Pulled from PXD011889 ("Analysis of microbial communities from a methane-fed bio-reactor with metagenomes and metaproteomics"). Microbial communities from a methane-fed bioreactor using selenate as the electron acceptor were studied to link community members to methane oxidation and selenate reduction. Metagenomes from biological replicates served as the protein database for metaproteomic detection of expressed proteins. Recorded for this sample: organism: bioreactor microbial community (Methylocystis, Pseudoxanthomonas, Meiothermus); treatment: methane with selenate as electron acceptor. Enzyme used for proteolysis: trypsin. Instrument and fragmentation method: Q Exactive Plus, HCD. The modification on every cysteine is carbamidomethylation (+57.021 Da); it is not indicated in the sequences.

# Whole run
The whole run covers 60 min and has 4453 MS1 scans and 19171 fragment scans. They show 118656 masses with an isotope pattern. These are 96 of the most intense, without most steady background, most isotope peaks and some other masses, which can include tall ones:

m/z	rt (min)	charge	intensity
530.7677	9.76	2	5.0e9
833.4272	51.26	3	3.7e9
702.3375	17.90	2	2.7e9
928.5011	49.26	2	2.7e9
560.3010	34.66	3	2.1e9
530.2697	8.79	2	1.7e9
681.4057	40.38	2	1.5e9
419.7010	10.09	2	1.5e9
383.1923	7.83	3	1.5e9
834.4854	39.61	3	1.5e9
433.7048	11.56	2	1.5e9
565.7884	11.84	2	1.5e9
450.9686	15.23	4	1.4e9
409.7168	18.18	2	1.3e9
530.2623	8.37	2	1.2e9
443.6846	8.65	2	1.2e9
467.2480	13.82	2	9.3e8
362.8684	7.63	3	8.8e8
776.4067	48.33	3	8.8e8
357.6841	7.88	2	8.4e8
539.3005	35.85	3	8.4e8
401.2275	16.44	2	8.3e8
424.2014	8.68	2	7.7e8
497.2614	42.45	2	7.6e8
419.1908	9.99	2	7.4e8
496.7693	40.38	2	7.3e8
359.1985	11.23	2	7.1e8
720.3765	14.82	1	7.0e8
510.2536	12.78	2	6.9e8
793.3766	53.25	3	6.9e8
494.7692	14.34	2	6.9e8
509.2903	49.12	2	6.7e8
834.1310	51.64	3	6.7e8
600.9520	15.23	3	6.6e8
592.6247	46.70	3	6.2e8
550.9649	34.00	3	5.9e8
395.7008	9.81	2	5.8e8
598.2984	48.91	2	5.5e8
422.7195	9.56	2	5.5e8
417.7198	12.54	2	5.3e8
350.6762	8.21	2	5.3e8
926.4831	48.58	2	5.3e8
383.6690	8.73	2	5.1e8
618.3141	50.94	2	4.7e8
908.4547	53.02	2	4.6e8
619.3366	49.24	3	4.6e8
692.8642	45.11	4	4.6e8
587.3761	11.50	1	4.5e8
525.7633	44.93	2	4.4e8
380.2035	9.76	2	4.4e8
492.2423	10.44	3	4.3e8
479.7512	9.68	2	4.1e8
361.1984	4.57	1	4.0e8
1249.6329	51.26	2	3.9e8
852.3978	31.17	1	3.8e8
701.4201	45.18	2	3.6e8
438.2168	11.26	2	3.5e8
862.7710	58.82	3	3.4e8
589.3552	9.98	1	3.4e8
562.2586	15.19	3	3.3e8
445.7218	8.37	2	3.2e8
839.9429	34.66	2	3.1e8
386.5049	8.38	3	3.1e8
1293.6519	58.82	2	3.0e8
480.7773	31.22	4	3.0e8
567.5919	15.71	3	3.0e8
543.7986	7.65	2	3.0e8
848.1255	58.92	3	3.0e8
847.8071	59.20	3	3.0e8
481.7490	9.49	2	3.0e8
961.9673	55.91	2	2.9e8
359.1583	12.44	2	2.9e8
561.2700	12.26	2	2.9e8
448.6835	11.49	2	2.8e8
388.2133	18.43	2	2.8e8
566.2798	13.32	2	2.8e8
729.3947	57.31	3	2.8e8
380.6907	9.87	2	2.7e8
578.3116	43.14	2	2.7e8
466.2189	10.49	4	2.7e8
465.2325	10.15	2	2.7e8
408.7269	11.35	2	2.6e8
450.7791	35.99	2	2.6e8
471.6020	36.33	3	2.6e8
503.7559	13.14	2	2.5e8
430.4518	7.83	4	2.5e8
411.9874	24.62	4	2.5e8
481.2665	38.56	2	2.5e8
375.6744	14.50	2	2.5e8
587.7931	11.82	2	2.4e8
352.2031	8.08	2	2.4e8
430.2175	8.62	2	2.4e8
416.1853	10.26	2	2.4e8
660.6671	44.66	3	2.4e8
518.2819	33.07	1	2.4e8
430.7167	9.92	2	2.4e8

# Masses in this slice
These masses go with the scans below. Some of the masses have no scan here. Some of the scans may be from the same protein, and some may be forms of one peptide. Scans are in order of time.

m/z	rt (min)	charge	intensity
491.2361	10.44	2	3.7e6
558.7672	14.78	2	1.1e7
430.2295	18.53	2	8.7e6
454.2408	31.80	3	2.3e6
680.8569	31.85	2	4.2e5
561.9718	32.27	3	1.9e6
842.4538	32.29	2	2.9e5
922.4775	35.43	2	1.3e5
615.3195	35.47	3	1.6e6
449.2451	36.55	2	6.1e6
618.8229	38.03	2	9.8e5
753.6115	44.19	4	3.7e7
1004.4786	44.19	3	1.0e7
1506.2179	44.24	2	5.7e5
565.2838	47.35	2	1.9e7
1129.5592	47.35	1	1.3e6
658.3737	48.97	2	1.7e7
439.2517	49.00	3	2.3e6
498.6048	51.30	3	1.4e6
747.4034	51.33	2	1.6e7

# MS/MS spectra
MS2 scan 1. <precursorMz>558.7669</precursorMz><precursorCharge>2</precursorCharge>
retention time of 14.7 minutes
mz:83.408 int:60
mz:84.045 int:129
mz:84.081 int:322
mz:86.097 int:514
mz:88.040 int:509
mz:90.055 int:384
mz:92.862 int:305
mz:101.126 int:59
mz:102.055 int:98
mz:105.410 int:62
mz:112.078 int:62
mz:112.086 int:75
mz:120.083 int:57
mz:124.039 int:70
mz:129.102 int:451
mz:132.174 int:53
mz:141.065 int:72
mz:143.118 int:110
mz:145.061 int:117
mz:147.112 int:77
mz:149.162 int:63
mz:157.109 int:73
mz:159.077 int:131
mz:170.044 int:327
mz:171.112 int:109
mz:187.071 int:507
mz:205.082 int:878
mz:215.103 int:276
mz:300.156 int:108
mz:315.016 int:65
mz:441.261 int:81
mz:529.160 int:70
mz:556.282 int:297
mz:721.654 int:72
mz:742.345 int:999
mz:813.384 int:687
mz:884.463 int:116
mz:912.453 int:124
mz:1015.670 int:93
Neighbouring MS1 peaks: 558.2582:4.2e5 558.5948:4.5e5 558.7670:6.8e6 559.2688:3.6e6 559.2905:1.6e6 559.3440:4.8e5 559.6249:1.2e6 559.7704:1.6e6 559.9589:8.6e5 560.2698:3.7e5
Best hit: RQGVDADAVDA 0.99
Identified fragments:
ion	m/z
b7	742.345
y2	205.082
b8	813.384
immonium D	88.040
y2-H2O	187.071
y1	90.055
b5	556.282
internal VD	215.103
immonium Q-NH3	84.045
b9	912.453
a9	884.463
internal AV-CO	143.118
internal AV	171.112
b4	441.261
immonium R-NH3	112.086

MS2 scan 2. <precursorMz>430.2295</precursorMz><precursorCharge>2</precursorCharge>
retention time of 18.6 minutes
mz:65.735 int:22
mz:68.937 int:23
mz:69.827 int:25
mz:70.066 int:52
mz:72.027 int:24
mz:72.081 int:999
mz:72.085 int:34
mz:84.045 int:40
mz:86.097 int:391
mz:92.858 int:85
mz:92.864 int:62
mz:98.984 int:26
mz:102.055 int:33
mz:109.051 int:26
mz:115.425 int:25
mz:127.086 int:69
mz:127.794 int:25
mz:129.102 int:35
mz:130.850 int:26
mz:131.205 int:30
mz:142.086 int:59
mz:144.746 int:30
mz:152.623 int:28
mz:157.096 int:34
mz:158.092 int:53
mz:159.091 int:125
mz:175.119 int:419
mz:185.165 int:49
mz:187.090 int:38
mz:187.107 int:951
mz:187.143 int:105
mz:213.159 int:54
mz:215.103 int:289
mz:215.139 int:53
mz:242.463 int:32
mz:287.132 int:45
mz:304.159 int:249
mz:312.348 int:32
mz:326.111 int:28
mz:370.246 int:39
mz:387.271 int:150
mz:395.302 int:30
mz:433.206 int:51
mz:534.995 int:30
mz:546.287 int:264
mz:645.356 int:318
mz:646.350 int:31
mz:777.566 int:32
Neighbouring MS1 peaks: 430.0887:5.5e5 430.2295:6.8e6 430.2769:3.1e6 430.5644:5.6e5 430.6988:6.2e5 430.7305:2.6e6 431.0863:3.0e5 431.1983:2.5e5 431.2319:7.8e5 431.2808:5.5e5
Best hit: DVVLEER 0.95
Identified fragments:
ion	m/z
immonium V	72.081
a2	187.107
y1	175.119
immonium L/I	86.097
y5	645.356
b2	215.103
y4	546.287
y2	304.159
internal VL	213.159
y1-NH3	158.092
y3	433.206
internal VL-CO	185.165
y2-NH3	287.132
immonium E-H2O	84.045
immonium E	102.055

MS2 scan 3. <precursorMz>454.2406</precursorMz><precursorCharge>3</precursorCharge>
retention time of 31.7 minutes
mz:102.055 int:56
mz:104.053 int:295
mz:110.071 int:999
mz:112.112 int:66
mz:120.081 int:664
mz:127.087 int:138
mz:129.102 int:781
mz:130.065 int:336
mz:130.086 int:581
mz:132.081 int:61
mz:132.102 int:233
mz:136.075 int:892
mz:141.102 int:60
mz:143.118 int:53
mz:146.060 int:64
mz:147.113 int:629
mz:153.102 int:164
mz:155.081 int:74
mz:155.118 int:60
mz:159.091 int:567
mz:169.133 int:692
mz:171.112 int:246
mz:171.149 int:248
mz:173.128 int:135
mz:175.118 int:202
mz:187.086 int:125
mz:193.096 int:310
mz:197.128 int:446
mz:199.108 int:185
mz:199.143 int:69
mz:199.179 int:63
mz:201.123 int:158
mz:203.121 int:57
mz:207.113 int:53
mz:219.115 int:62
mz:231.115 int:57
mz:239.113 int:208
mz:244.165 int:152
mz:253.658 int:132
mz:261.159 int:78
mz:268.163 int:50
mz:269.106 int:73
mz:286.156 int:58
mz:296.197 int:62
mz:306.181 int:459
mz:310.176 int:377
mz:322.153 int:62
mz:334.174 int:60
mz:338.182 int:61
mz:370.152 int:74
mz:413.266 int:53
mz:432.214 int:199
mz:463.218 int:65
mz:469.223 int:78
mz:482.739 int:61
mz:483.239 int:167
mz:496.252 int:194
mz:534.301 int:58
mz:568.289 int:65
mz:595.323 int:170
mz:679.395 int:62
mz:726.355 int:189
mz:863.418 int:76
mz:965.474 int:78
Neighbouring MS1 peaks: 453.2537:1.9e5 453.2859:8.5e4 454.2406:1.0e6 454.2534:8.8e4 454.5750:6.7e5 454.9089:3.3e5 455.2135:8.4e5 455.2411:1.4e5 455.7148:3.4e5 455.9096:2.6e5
Best hit: TPVVTHMVWYK 0.99
Identified fragments:
ion	m/z
immonium H	110.071
immonium Y	136.075
y1-H2O	129.102
internal PV-CO	169.133
y1	147.113
y1-NH3	130.086
immonium W	159.091
internal PV	197.128
y2	310.176
immonium M	104.053
internal VV-CO	171.149
a2	171.112
internal TH	239.113
y6++	432.214
y3	496.252
y5	726.355
b2	199.108
y4	595.323
internal VT	201.123
internal VT-CO	173.128
internal VTHM	469.223
y6	863.418
internal THM	370.152
internal HM	269.106
internal VV	199.143
internal PVV	296.197
y7++	482.739
internal VTH	338.182
internal PVVTH	534.301
internal VW	286.156
internal MV	231.115
internal MV-CO	203.121

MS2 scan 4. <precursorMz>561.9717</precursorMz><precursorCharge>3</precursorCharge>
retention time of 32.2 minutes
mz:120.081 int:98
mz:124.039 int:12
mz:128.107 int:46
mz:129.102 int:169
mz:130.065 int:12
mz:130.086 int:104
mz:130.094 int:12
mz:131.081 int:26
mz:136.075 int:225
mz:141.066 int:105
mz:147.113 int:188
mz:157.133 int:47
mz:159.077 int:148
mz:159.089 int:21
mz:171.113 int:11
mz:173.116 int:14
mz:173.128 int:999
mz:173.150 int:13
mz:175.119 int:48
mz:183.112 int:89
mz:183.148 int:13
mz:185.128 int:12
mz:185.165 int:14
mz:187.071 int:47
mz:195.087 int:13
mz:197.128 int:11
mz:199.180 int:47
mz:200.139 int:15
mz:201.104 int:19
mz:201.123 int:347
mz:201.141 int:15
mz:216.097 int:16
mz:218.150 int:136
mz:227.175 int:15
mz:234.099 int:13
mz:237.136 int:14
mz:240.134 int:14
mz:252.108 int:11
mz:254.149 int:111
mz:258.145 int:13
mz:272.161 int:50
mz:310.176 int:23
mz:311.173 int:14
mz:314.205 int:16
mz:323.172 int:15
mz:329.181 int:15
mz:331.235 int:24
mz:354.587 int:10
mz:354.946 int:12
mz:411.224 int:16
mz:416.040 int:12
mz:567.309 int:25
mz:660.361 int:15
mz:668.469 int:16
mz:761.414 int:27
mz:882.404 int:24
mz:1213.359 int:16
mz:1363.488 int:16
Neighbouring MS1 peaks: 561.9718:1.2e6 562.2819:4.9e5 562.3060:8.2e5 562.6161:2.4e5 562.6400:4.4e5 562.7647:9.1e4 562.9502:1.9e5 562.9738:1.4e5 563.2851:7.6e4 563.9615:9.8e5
Best hit: SLLSALGSGHTNSQLAK 0.90
Identified fragments:
ion	m/z
a2	173.128
b2	201.123
y1	147.113
y1-H2O	129.102
internal SA	159.077
y2	218.150
internal LSA-H2O	254.149
internal SA-H2O	141.066
y1-NH3	130.086
b2-H2O	183.112
internal LSA	272.161
internal AL-CO	157.133
internal LL-CO	199.180
y7	761.414
internal SA-CO	131.081
y3	331.235
b3	314.205
internal TN	216.097
y2-H2O	200.139
internal LL	227.175
y6	660.361
internal SQL	329.181
internal LGS-H2O	240.134
internal SQL-H2O	311.173
internal LGS	258.145
internal GH	195.087
internal AL	185.128
internal LG	171.113

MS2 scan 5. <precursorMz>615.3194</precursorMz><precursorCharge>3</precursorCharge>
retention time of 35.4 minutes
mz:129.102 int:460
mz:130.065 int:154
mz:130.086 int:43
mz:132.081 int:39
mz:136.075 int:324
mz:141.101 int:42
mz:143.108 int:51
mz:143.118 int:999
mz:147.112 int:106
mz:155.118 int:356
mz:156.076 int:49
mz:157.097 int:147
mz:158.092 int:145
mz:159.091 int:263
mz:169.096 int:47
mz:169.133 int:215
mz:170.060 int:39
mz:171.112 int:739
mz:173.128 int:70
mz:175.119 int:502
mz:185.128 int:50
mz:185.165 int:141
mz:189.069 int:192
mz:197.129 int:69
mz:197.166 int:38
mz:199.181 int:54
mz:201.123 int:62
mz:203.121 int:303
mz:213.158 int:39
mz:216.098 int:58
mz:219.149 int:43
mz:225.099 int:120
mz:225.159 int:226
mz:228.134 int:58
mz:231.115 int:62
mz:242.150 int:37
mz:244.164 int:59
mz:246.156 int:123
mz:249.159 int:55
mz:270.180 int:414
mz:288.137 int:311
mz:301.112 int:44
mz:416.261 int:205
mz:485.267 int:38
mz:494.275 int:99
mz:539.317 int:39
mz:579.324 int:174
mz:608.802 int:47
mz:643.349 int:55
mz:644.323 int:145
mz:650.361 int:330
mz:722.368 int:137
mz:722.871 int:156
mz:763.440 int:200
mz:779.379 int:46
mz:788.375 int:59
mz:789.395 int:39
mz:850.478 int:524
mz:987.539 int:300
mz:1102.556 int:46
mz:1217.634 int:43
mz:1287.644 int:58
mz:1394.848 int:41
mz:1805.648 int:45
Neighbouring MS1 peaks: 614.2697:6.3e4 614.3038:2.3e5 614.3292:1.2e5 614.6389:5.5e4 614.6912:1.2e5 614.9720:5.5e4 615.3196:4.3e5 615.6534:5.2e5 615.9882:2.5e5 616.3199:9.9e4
Best hit: GLVMGVANDHSIAYGIAR 0.99
Identified fragments:
ion	m/z
a2	143.118
b2	171.112
y8	850.478
y1	175.119
internal GV-CO	129.102
b3	270.180
y6	650.361
immonium Y	136.075
internal VMG	288.137
internal VM-CO	203.121
y9	987.539
y4	416.261
y7	763.440
internal MG	189.069
y5	579.324
y14++ iso1	722.871
internal GV	157.097
y1-NH3	158.092
y12++	644.323
internal LV-CO	185.165
y14++	722.368
y2	246.156
internal HS	225.099
y9++	494.275
internal SI-CO	173.128
internal SI	201.123
internal VM	231.115
y12	1287.644
internal GVA	228.134
internal IA	185.128
y11++	608.802
y15-NH3++	779.379
y10	1102.556
internal AND	301.112
internal LV	213.158
y9-H2O++	485.267
internal GIA	242.150

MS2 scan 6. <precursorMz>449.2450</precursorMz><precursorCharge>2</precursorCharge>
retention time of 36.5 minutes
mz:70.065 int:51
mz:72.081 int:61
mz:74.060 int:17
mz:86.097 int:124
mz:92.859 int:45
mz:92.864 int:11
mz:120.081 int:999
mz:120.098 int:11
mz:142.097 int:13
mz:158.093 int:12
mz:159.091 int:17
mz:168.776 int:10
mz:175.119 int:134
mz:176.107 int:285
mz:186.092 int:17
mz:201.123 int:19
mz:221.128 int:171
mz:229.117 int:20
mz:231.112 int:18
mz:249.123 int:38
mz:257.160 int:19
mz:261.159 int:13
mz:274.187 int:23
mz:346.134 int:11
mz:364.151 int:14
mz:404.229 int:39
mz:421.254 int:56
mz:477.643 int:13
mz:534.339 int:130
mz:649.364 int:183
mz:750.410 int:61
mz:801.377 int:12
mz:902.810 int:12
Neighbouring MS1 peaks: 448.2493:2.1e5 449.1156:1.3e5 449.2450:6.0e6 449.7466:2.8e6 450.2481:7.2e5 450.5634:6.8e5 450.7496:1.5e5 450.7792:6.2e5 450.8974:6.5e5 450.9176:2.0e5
Best hit: FTDIFVR 0.99
Identified fragments:
ion	m/z
immonium F	120.081
y5	649.364
a2	221.128
y1	175.119
y4	534.339
immonium L/I	86.097
y6	750.410
immonium V	72.081
y3	421.254
y3-NH3	404.229
b2	249.123
y2	274.187
internal DI	229.117
y2-NH3	257.160
internal DI-CO	201.123
b2-H2O	231.112
immonium T	74.060
b3	364.151
internal IF	261.159
y1-NH3	158.093
b3-H2O	346.134

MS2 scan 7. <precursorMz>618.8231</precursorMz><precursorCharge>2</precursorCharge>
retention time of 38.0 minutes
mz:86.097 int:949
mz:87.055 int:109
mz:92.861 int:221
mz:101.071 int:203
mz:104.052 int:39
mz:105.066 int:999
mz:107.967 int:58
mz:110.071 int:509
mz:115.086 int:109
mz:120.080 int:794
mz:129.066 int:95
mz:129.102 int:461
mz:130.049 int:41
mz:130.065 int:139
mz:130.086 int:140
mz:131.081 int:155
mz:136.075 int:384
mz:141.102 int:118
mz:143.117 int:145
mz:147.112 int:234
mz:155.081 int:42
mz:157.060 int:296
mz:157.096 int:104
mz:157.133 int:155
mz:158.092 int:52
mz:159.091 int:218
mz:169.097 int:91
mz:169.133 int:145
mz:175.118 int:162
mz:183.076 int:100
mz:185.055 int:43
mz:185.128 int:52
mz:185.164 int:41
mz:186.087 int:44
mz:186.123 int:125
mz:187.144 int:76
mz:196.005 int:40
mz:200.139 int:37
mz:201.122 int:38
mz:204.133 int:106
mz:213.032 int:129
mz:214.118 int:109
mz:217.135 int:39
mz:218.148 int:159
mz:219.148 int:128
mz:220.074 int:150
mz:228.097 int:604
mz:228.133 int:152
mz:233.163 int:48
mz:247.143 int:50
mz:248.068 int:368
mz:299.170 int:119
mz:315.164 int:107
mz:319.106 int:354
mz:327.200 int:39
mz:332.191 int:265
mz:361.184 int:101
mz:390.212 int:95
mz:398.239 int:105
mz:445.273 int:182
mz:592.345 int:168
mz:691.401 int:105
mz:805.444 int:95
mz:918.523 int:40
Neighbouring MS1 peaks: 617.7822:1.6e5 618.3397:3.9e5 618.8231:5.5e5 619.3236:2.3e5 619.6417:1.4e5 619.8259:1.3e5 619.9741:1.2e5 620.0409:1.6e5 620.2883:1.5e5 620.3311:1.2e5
Best hit: SCALNVFINAK 0.99
Identified fragments:
ion	m/z
immonium L/I	86.097
immonium F	120.080
y1-H2O	129.102
b2	248.068
b3	319.106
y3	332.191
y1	147.112
y4	445.273
y5	592.345
y2	218.148
a2	220.074
y1-NH3	130.086
internal ALN	299.170
immonium N	87.055
y3-NH3	315.164
y6	691.401
internal ALNV	398.239
internal NVF	361.184
y7	805.444
y8	918.523
internal LNV	327.200
y2-NH3	201.122
y2-H2O	200.139

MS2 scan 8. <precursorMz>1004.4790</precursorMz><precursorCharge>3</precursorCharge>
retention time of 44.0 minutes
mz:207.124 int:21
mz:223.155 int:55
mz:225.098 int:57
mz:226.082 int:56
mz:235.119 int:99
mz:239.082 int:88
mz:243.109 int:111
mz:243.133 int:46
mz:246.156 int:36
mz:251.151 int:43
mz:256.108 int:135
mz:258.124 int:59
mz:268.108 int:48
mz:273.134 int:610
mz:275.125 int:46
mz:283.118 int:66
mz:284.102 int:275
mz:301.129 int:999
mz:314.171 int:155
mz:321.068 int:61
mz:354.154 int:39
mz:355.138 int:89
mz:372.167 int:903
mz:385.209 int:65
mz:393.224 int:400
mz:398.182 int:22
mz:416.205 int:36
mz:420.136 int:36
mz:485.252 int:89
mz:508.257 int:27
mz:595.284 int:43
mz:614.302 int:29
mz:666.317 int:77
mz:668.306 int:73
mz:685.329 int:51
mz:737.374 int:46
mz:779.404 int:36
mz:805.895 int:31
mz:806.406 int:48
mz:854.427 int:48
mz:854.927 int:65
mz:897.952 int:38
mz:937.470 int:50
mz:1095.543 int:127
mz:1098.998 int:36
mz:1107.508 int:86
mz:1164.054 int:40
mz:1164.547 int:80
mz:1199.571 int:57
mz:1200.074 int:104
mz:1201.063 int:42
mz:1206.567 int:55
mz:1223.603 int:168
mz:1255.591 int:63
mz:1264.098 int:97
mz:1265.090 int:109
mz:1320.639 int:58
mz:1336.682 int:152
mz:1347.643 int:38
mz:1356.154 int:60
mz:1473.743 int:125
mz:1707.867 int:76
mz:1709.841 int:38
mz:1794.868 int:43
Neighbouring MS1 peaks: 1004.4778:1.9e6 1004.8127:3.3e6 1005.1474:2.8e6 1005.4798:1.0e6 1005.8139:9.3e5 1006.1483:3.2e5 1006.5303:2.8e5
Best hit: NWAIEAICCVAPHHIQGTGTISSDFAR 0.90
Identified fragments:
ion	m/z
b2	301.129
b3	372.167
a2	273.134
y3	393.224
b2-NH3	284.102
internal AIE	314.171
b22-H2O++	1200.074
internal PH	235.119
y23++	1264.098
b4	485.252
b3-NH3	355.138
y20++	1107.508
y21++ iso1	1164.547
b6-NH3	668.306
b2-H2O	283.118
internal AIEA	385.209
y23-NH3++	1255.591
internal CC	321.068
y25++	1356.154
internal WA	258.124
y24++	1320.639
y22++	1199.571
internal HI-CO	223.155
b6	685.329
internal HH	275.125
internal IE	243.133
y5	595.284
internal HI	251.151
y21++	1164.054
b3-H2O	354.154
y17++	897.952
y25-NH3++	1347.643
y20-NH3++	1098.998
y2	246.156
internal CCV	420.136
y4	508.257
internal PH-CO	207.124

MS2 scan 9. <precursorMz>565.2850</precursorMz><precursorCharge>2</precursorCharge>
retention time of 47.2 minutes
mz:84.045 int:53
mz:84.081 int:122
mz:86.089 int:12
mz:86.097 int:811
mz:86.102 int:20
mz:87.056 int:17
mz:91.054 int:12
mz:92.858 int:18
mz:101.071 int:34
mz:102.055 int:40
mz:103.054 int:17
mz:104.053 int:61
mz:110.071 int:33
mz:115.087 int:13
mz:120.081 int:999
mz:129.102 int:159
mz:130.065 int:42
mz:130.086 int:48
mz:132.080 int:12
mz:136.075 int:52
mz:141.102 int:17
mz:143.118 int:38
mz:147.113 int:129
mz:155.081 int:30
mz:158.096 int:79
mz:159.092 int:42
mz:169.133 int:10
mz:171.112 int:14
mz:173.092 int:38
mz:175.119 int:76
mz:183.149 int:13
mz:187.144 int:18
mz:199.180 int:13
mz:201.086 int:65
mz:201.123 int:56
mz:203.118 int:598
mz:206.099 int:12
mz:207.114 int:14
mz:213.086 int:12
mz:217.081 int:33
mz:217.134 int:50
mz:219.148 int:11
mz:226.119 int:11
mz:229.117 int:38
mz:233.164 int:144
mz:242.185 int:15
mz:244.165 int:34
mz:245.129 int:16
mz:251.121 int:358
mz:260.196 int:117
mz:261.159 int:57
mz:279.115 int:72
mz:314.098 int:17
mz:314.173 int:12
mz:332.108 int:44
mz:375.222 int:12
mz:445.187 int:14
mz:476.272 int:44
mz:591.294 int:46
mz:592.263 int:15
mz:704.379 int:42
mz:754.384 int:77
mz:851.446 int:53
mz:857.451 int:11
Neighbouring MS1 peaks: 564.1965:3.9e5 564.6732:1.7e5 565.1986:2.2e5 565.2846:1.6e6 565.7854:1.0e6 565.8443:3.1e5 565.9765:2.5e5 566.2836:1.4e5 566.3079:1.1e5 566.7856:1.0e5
Best hit: FMFLDTDLK 0.95
Identified fragments:
ion	m/z
immonium F	120.081
immonium L/I	86.097
a2	251.121
y1-H2O	129.102
internal FL-CO	233.164
y1	147.113
immonium K-NH3	84.081
y2	260.196
b2	279.115
immonium M	104.053
internal FL	261.159
internal LD-CO	201.123
y7	851.446
y1-NH3	130.086
y5	591.294
internal DTD	332.108
y4	476.272
y6	704.379
internal LD	229.117
internal DT	217.081
internal DTD-H2O	314.098
y2-H2O	242.185
y3	375.222

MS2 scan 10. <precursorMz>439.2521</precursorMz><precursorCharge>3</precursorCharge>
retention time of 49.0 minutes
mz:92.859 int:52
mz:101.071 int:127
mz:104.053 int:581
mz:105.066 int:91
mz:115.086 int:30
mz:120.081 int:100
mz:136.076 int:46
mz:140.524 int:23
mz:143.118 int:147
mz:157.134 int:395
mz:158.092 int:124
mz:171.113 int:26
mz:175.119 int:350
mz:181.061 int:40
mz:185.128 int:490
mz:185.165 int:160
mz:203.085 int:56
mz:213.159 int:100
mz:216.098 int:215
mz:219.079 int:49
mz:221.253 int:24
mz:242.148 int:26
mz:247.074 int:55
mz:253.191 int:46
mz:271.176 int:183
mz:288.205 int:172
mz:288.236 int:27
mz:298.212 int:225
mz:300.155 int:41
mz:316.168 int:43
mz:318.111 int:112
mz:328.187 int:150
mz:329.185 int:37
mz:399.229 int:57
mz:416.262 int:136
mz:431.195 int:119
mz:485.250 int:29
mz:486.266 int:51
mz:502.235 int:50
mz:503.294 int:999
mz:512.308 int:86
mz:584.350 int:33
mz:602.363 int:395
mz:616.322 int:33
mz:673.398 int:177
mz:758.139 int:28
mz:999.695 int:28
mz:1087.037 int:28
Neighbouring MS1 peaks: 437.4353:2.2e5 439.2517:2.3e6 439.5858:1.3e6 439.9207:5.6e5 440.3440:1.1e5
Best hit: LALVDMAVSQLR 0.99
Identified fragments:
ion	m/z
y4	503.294
immonium M	104.053
b2	185.128
a2	157.134
y5	602.363
y1	175.119
b3	298.212
internal SQ	216.098
y2-NH3	271.176
y6	673.398
y2	288.205
internal LV-CO	185.165
internal LVD	328.187
internal AV-CO	143.118
y3	416.262
immonium Q	101.071
y1-NH3	158.092
internal DMA	318.111
internal LV	213.159
b5	512.308
internal MA	203.085
internal DM	247.074
y4-NH3	486.266
internal DM-CO	219.079
internal SQL	329.185
y5-H2O	584.350
internal AV	171.113
internal QL	242.148

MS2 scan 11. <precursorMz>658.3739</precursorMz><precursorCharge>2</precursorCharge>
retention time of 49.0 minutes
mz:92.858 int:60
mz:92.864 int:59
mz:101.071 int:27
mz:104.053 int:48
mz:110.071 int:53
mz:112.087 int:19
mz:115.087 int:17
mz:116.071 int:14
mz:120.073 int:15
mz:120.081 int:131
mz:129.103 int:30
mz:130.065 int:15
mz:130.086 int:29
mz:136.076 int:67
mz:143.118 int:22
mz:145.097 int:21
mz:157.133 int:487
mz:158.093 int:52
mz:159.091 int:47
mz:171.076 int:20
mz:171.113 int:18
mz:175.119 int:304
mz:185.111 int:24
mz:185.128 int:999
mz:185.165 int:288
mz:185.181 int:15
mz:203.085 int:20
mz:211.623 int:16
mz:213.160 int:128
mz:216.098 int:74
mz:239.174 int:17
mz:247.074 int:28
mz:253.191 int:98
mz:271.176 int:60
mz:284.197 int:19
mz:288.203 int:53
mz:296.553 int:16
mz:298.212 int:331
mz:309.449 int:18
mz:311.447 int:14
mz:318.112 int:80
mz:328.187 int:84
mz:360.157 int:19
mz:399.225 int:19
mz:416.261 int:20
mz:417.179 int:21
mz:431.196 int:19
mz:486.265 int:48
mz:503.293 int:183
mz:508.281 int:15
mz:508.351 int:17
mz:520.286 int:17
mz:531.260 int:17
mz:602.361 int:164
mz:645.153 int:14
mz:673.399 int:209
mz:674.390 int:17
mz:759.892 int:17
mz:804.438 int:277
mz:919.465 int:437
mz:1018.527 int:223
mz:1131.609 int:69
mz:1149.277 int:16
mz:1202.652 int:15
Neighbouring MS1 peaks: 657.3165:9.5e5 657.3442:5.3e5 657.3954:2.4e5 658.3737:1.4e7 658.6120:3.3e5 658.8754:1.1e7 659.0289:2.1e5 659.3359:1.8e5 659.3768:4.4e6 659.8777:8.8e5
The same neutral mass as scan 10, in a different charge state and at about the same time. Shared peaks include scan 10's b2, b3, y1, y2, y3, y4, y5 and y6.
Best hit: LALVDMAVSQLR 0.99
Identified fragments:
ion	m/z
b2	185.128
a2	157.133
y8	919.465
b3	298.212
y1	175.119
internal LV-CO	185.165
y7	804.438
y9	1018.527
y6	673.399
y4	503.293
y5	602.361
internal LV	213.160
internal LVD	328.187
internal DMA	318.112
internal SQ	216.098
y10	1131.609
y2-NH3	271.176
y2	288.203
y1-NH3	158.093
immonium M	104.053
y4-NH3	486.265
internal DM	247.074
immonium Q	101.071
internal AV-CO	143.118
internal VDMA	417.179
internal MA	203.085
y3	416.261
immonium R-NH3	112.087
internal ALVD	399.225
internal ALV	284.197
internal AV	171.113
y11	1202.652

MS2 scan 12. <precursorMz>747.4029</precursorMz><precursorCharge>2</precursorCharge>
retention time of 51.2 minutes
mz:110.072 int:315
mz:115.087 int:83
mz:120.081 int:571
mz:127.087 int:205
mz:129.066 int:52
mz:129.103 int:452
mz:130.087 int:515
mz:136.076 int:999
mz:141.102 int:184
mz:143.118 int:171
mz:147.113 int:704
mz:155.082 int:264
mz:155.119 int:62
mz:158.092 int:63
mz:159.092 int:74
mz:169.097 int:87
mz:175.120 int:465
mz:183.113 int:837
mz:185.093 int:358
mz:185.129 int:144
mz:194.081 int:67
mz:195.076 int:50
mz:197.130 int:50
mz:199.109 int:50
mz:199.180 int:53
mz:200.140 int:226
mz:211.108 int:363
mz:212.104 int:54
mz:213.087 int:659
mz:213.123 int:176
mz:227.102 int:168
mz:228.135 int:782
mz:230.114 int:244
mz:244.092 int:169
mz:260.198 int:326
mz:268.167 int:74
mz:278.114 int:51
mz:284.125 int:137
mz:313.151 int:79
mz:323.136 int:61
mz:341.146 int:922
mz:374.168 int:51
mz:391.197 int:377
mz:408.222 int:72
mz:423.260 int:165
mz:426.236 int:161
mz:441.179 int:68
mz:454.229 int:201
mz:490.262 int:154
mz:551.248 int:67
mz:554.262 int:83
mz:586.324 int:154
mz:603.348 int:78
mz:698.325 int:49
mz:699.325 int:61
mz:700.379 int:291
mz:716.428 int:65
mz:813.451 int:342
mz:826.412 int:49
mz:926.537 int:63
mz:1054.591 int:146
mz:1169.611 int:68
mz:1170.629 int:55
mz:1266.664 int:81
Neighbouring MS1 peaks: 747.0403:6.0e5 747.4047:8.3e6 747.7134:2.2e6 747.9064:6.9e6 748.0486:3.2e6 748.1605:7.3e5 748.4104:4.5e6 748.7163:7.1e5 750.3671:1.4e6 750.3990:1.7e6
Best hit: LNPDQILNYYIK 0.99
Identified fragments:
ion	m/z
immonium Y	136.076
internal PDQ	341.146
b2	228.135
y1	147.113
y1-NH3	130.087
y1-H2O	129.103
internal LNY	391.197
b2-NH3	211.108
y6	813.451
y2	260.198
a2	200.140
internal PDQI	454.229
y3	423.260
y4	586.324
y8	1054.591
internal LNYY	554.262
y10	1266.664
internal NYY	441.179
y9	1169.611
b5-NH3	551.248
y7	926.537

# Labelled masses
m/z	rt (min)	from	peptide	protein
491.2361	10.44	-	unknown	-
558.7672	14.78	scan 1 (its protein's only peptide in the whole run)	RQGVDADAVDA	rpsE (rests on one peptide)
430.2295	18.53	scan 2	DVVLEER	Insulinase family protein (A0ABX6EIF4)
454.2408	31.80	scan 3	TPVVTHMVWYK	Insulinase family protein (A0ABX6EIF4)
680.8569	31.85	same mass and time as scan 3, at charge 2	TPVVTHMVWYK	Insulinase family protein (A0ABX6EIF4)
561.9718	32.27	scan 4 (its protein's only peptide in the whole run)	SLLSALGSGHTNSQLAK	DNA-binding response regulator (A0A9W6GTB2) (rests on one peptide)
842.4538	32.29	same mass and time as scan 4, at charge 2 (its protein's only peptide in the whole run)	SLLSALGSGHTNSQLAK	DNA-binding response regulator (A0A9W6GTB2) (rests on one peptide)
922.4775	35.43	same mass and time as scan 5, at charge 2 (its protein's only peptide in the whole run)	GLVMGVANDHSIAYGIAR	Enoyl-[acyl-carrier-protein] reductase [NADH] (A0A9W6GQZ1) (rests on one peptide)
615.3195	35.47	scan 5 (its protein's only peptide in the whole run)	GLVMGVANDHSIAYGIAR	Enoyl-[acyl-carrier-protein] reductase [NADH] (A0A9W6GQZ1) (rests on one peptide)
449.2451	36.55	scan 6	FTDIFVR	Multidrug efflux protein (A0ABX6EJ42)
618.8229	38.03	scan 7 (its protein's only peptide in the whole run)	SCALNVFINAK	fchA (rests on one peptide)
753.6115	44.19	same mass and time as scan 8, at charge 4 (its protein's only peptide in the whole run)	NWAIEAICCVAPHHIQGTGTISSDFAR	OmpW family protein (A0A3G8M7G7) (rests on one peptide)
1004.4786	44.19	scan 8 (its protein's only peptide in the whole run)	NWAIEAICCVAPHHIQGTGTISSDFAR	OmpW family protein (A0A3G8M7G7) (rests on one peptide)
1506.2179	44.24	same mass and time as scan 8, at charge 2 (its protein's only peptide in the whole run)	NWAIEAICCVAPHHIQGTGTISSDFAR	OmpW family protein (A0A3G8M7G7) (rests on one peptide)
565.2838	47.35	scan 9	FMFLDTDLK	Multidrug efflux protein (A0ABX6EJ42)
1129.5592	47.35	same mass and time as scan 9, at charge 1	FMFLDTDLK	Multidrug efflux protein (A0ABX6EJ42)
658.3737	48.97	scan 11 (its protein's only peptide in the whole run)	LALVDMAVSQLR	MMPL family transporter (A0ABX6EHJ1) (rests on one peptide)
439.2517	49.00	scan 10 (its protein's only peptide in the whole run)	LALVDMAVSQLR	MMPL family transporter (A0ABX6EHJ1) (rests on one peptide)
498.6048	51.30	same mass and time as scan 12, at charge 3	LNPDQILNYYIK	Multidrug efflux protein (A0ABX6EJ42)
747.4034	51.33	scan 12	LNPDQILNYYIK	Multidrug efflux protein (A0ABX6EJ42)

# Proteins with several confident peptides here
- Scans 2 and 3: 2 peptides of Insulinase family protein (F7D13_11100, A0ABX6EIF4, Methylocystis rosea). These scans cover residues 45-55 and 145-151 of its 441 residues.
- Scans 6, 9 and 12: 3 peptides of Multidrug efflux protein (F7D13_12145, A0ABX6EJ42, Methylocystis rosea). These scans cover residues 3-9, 688-696 and 756-767 of its 1027 residues.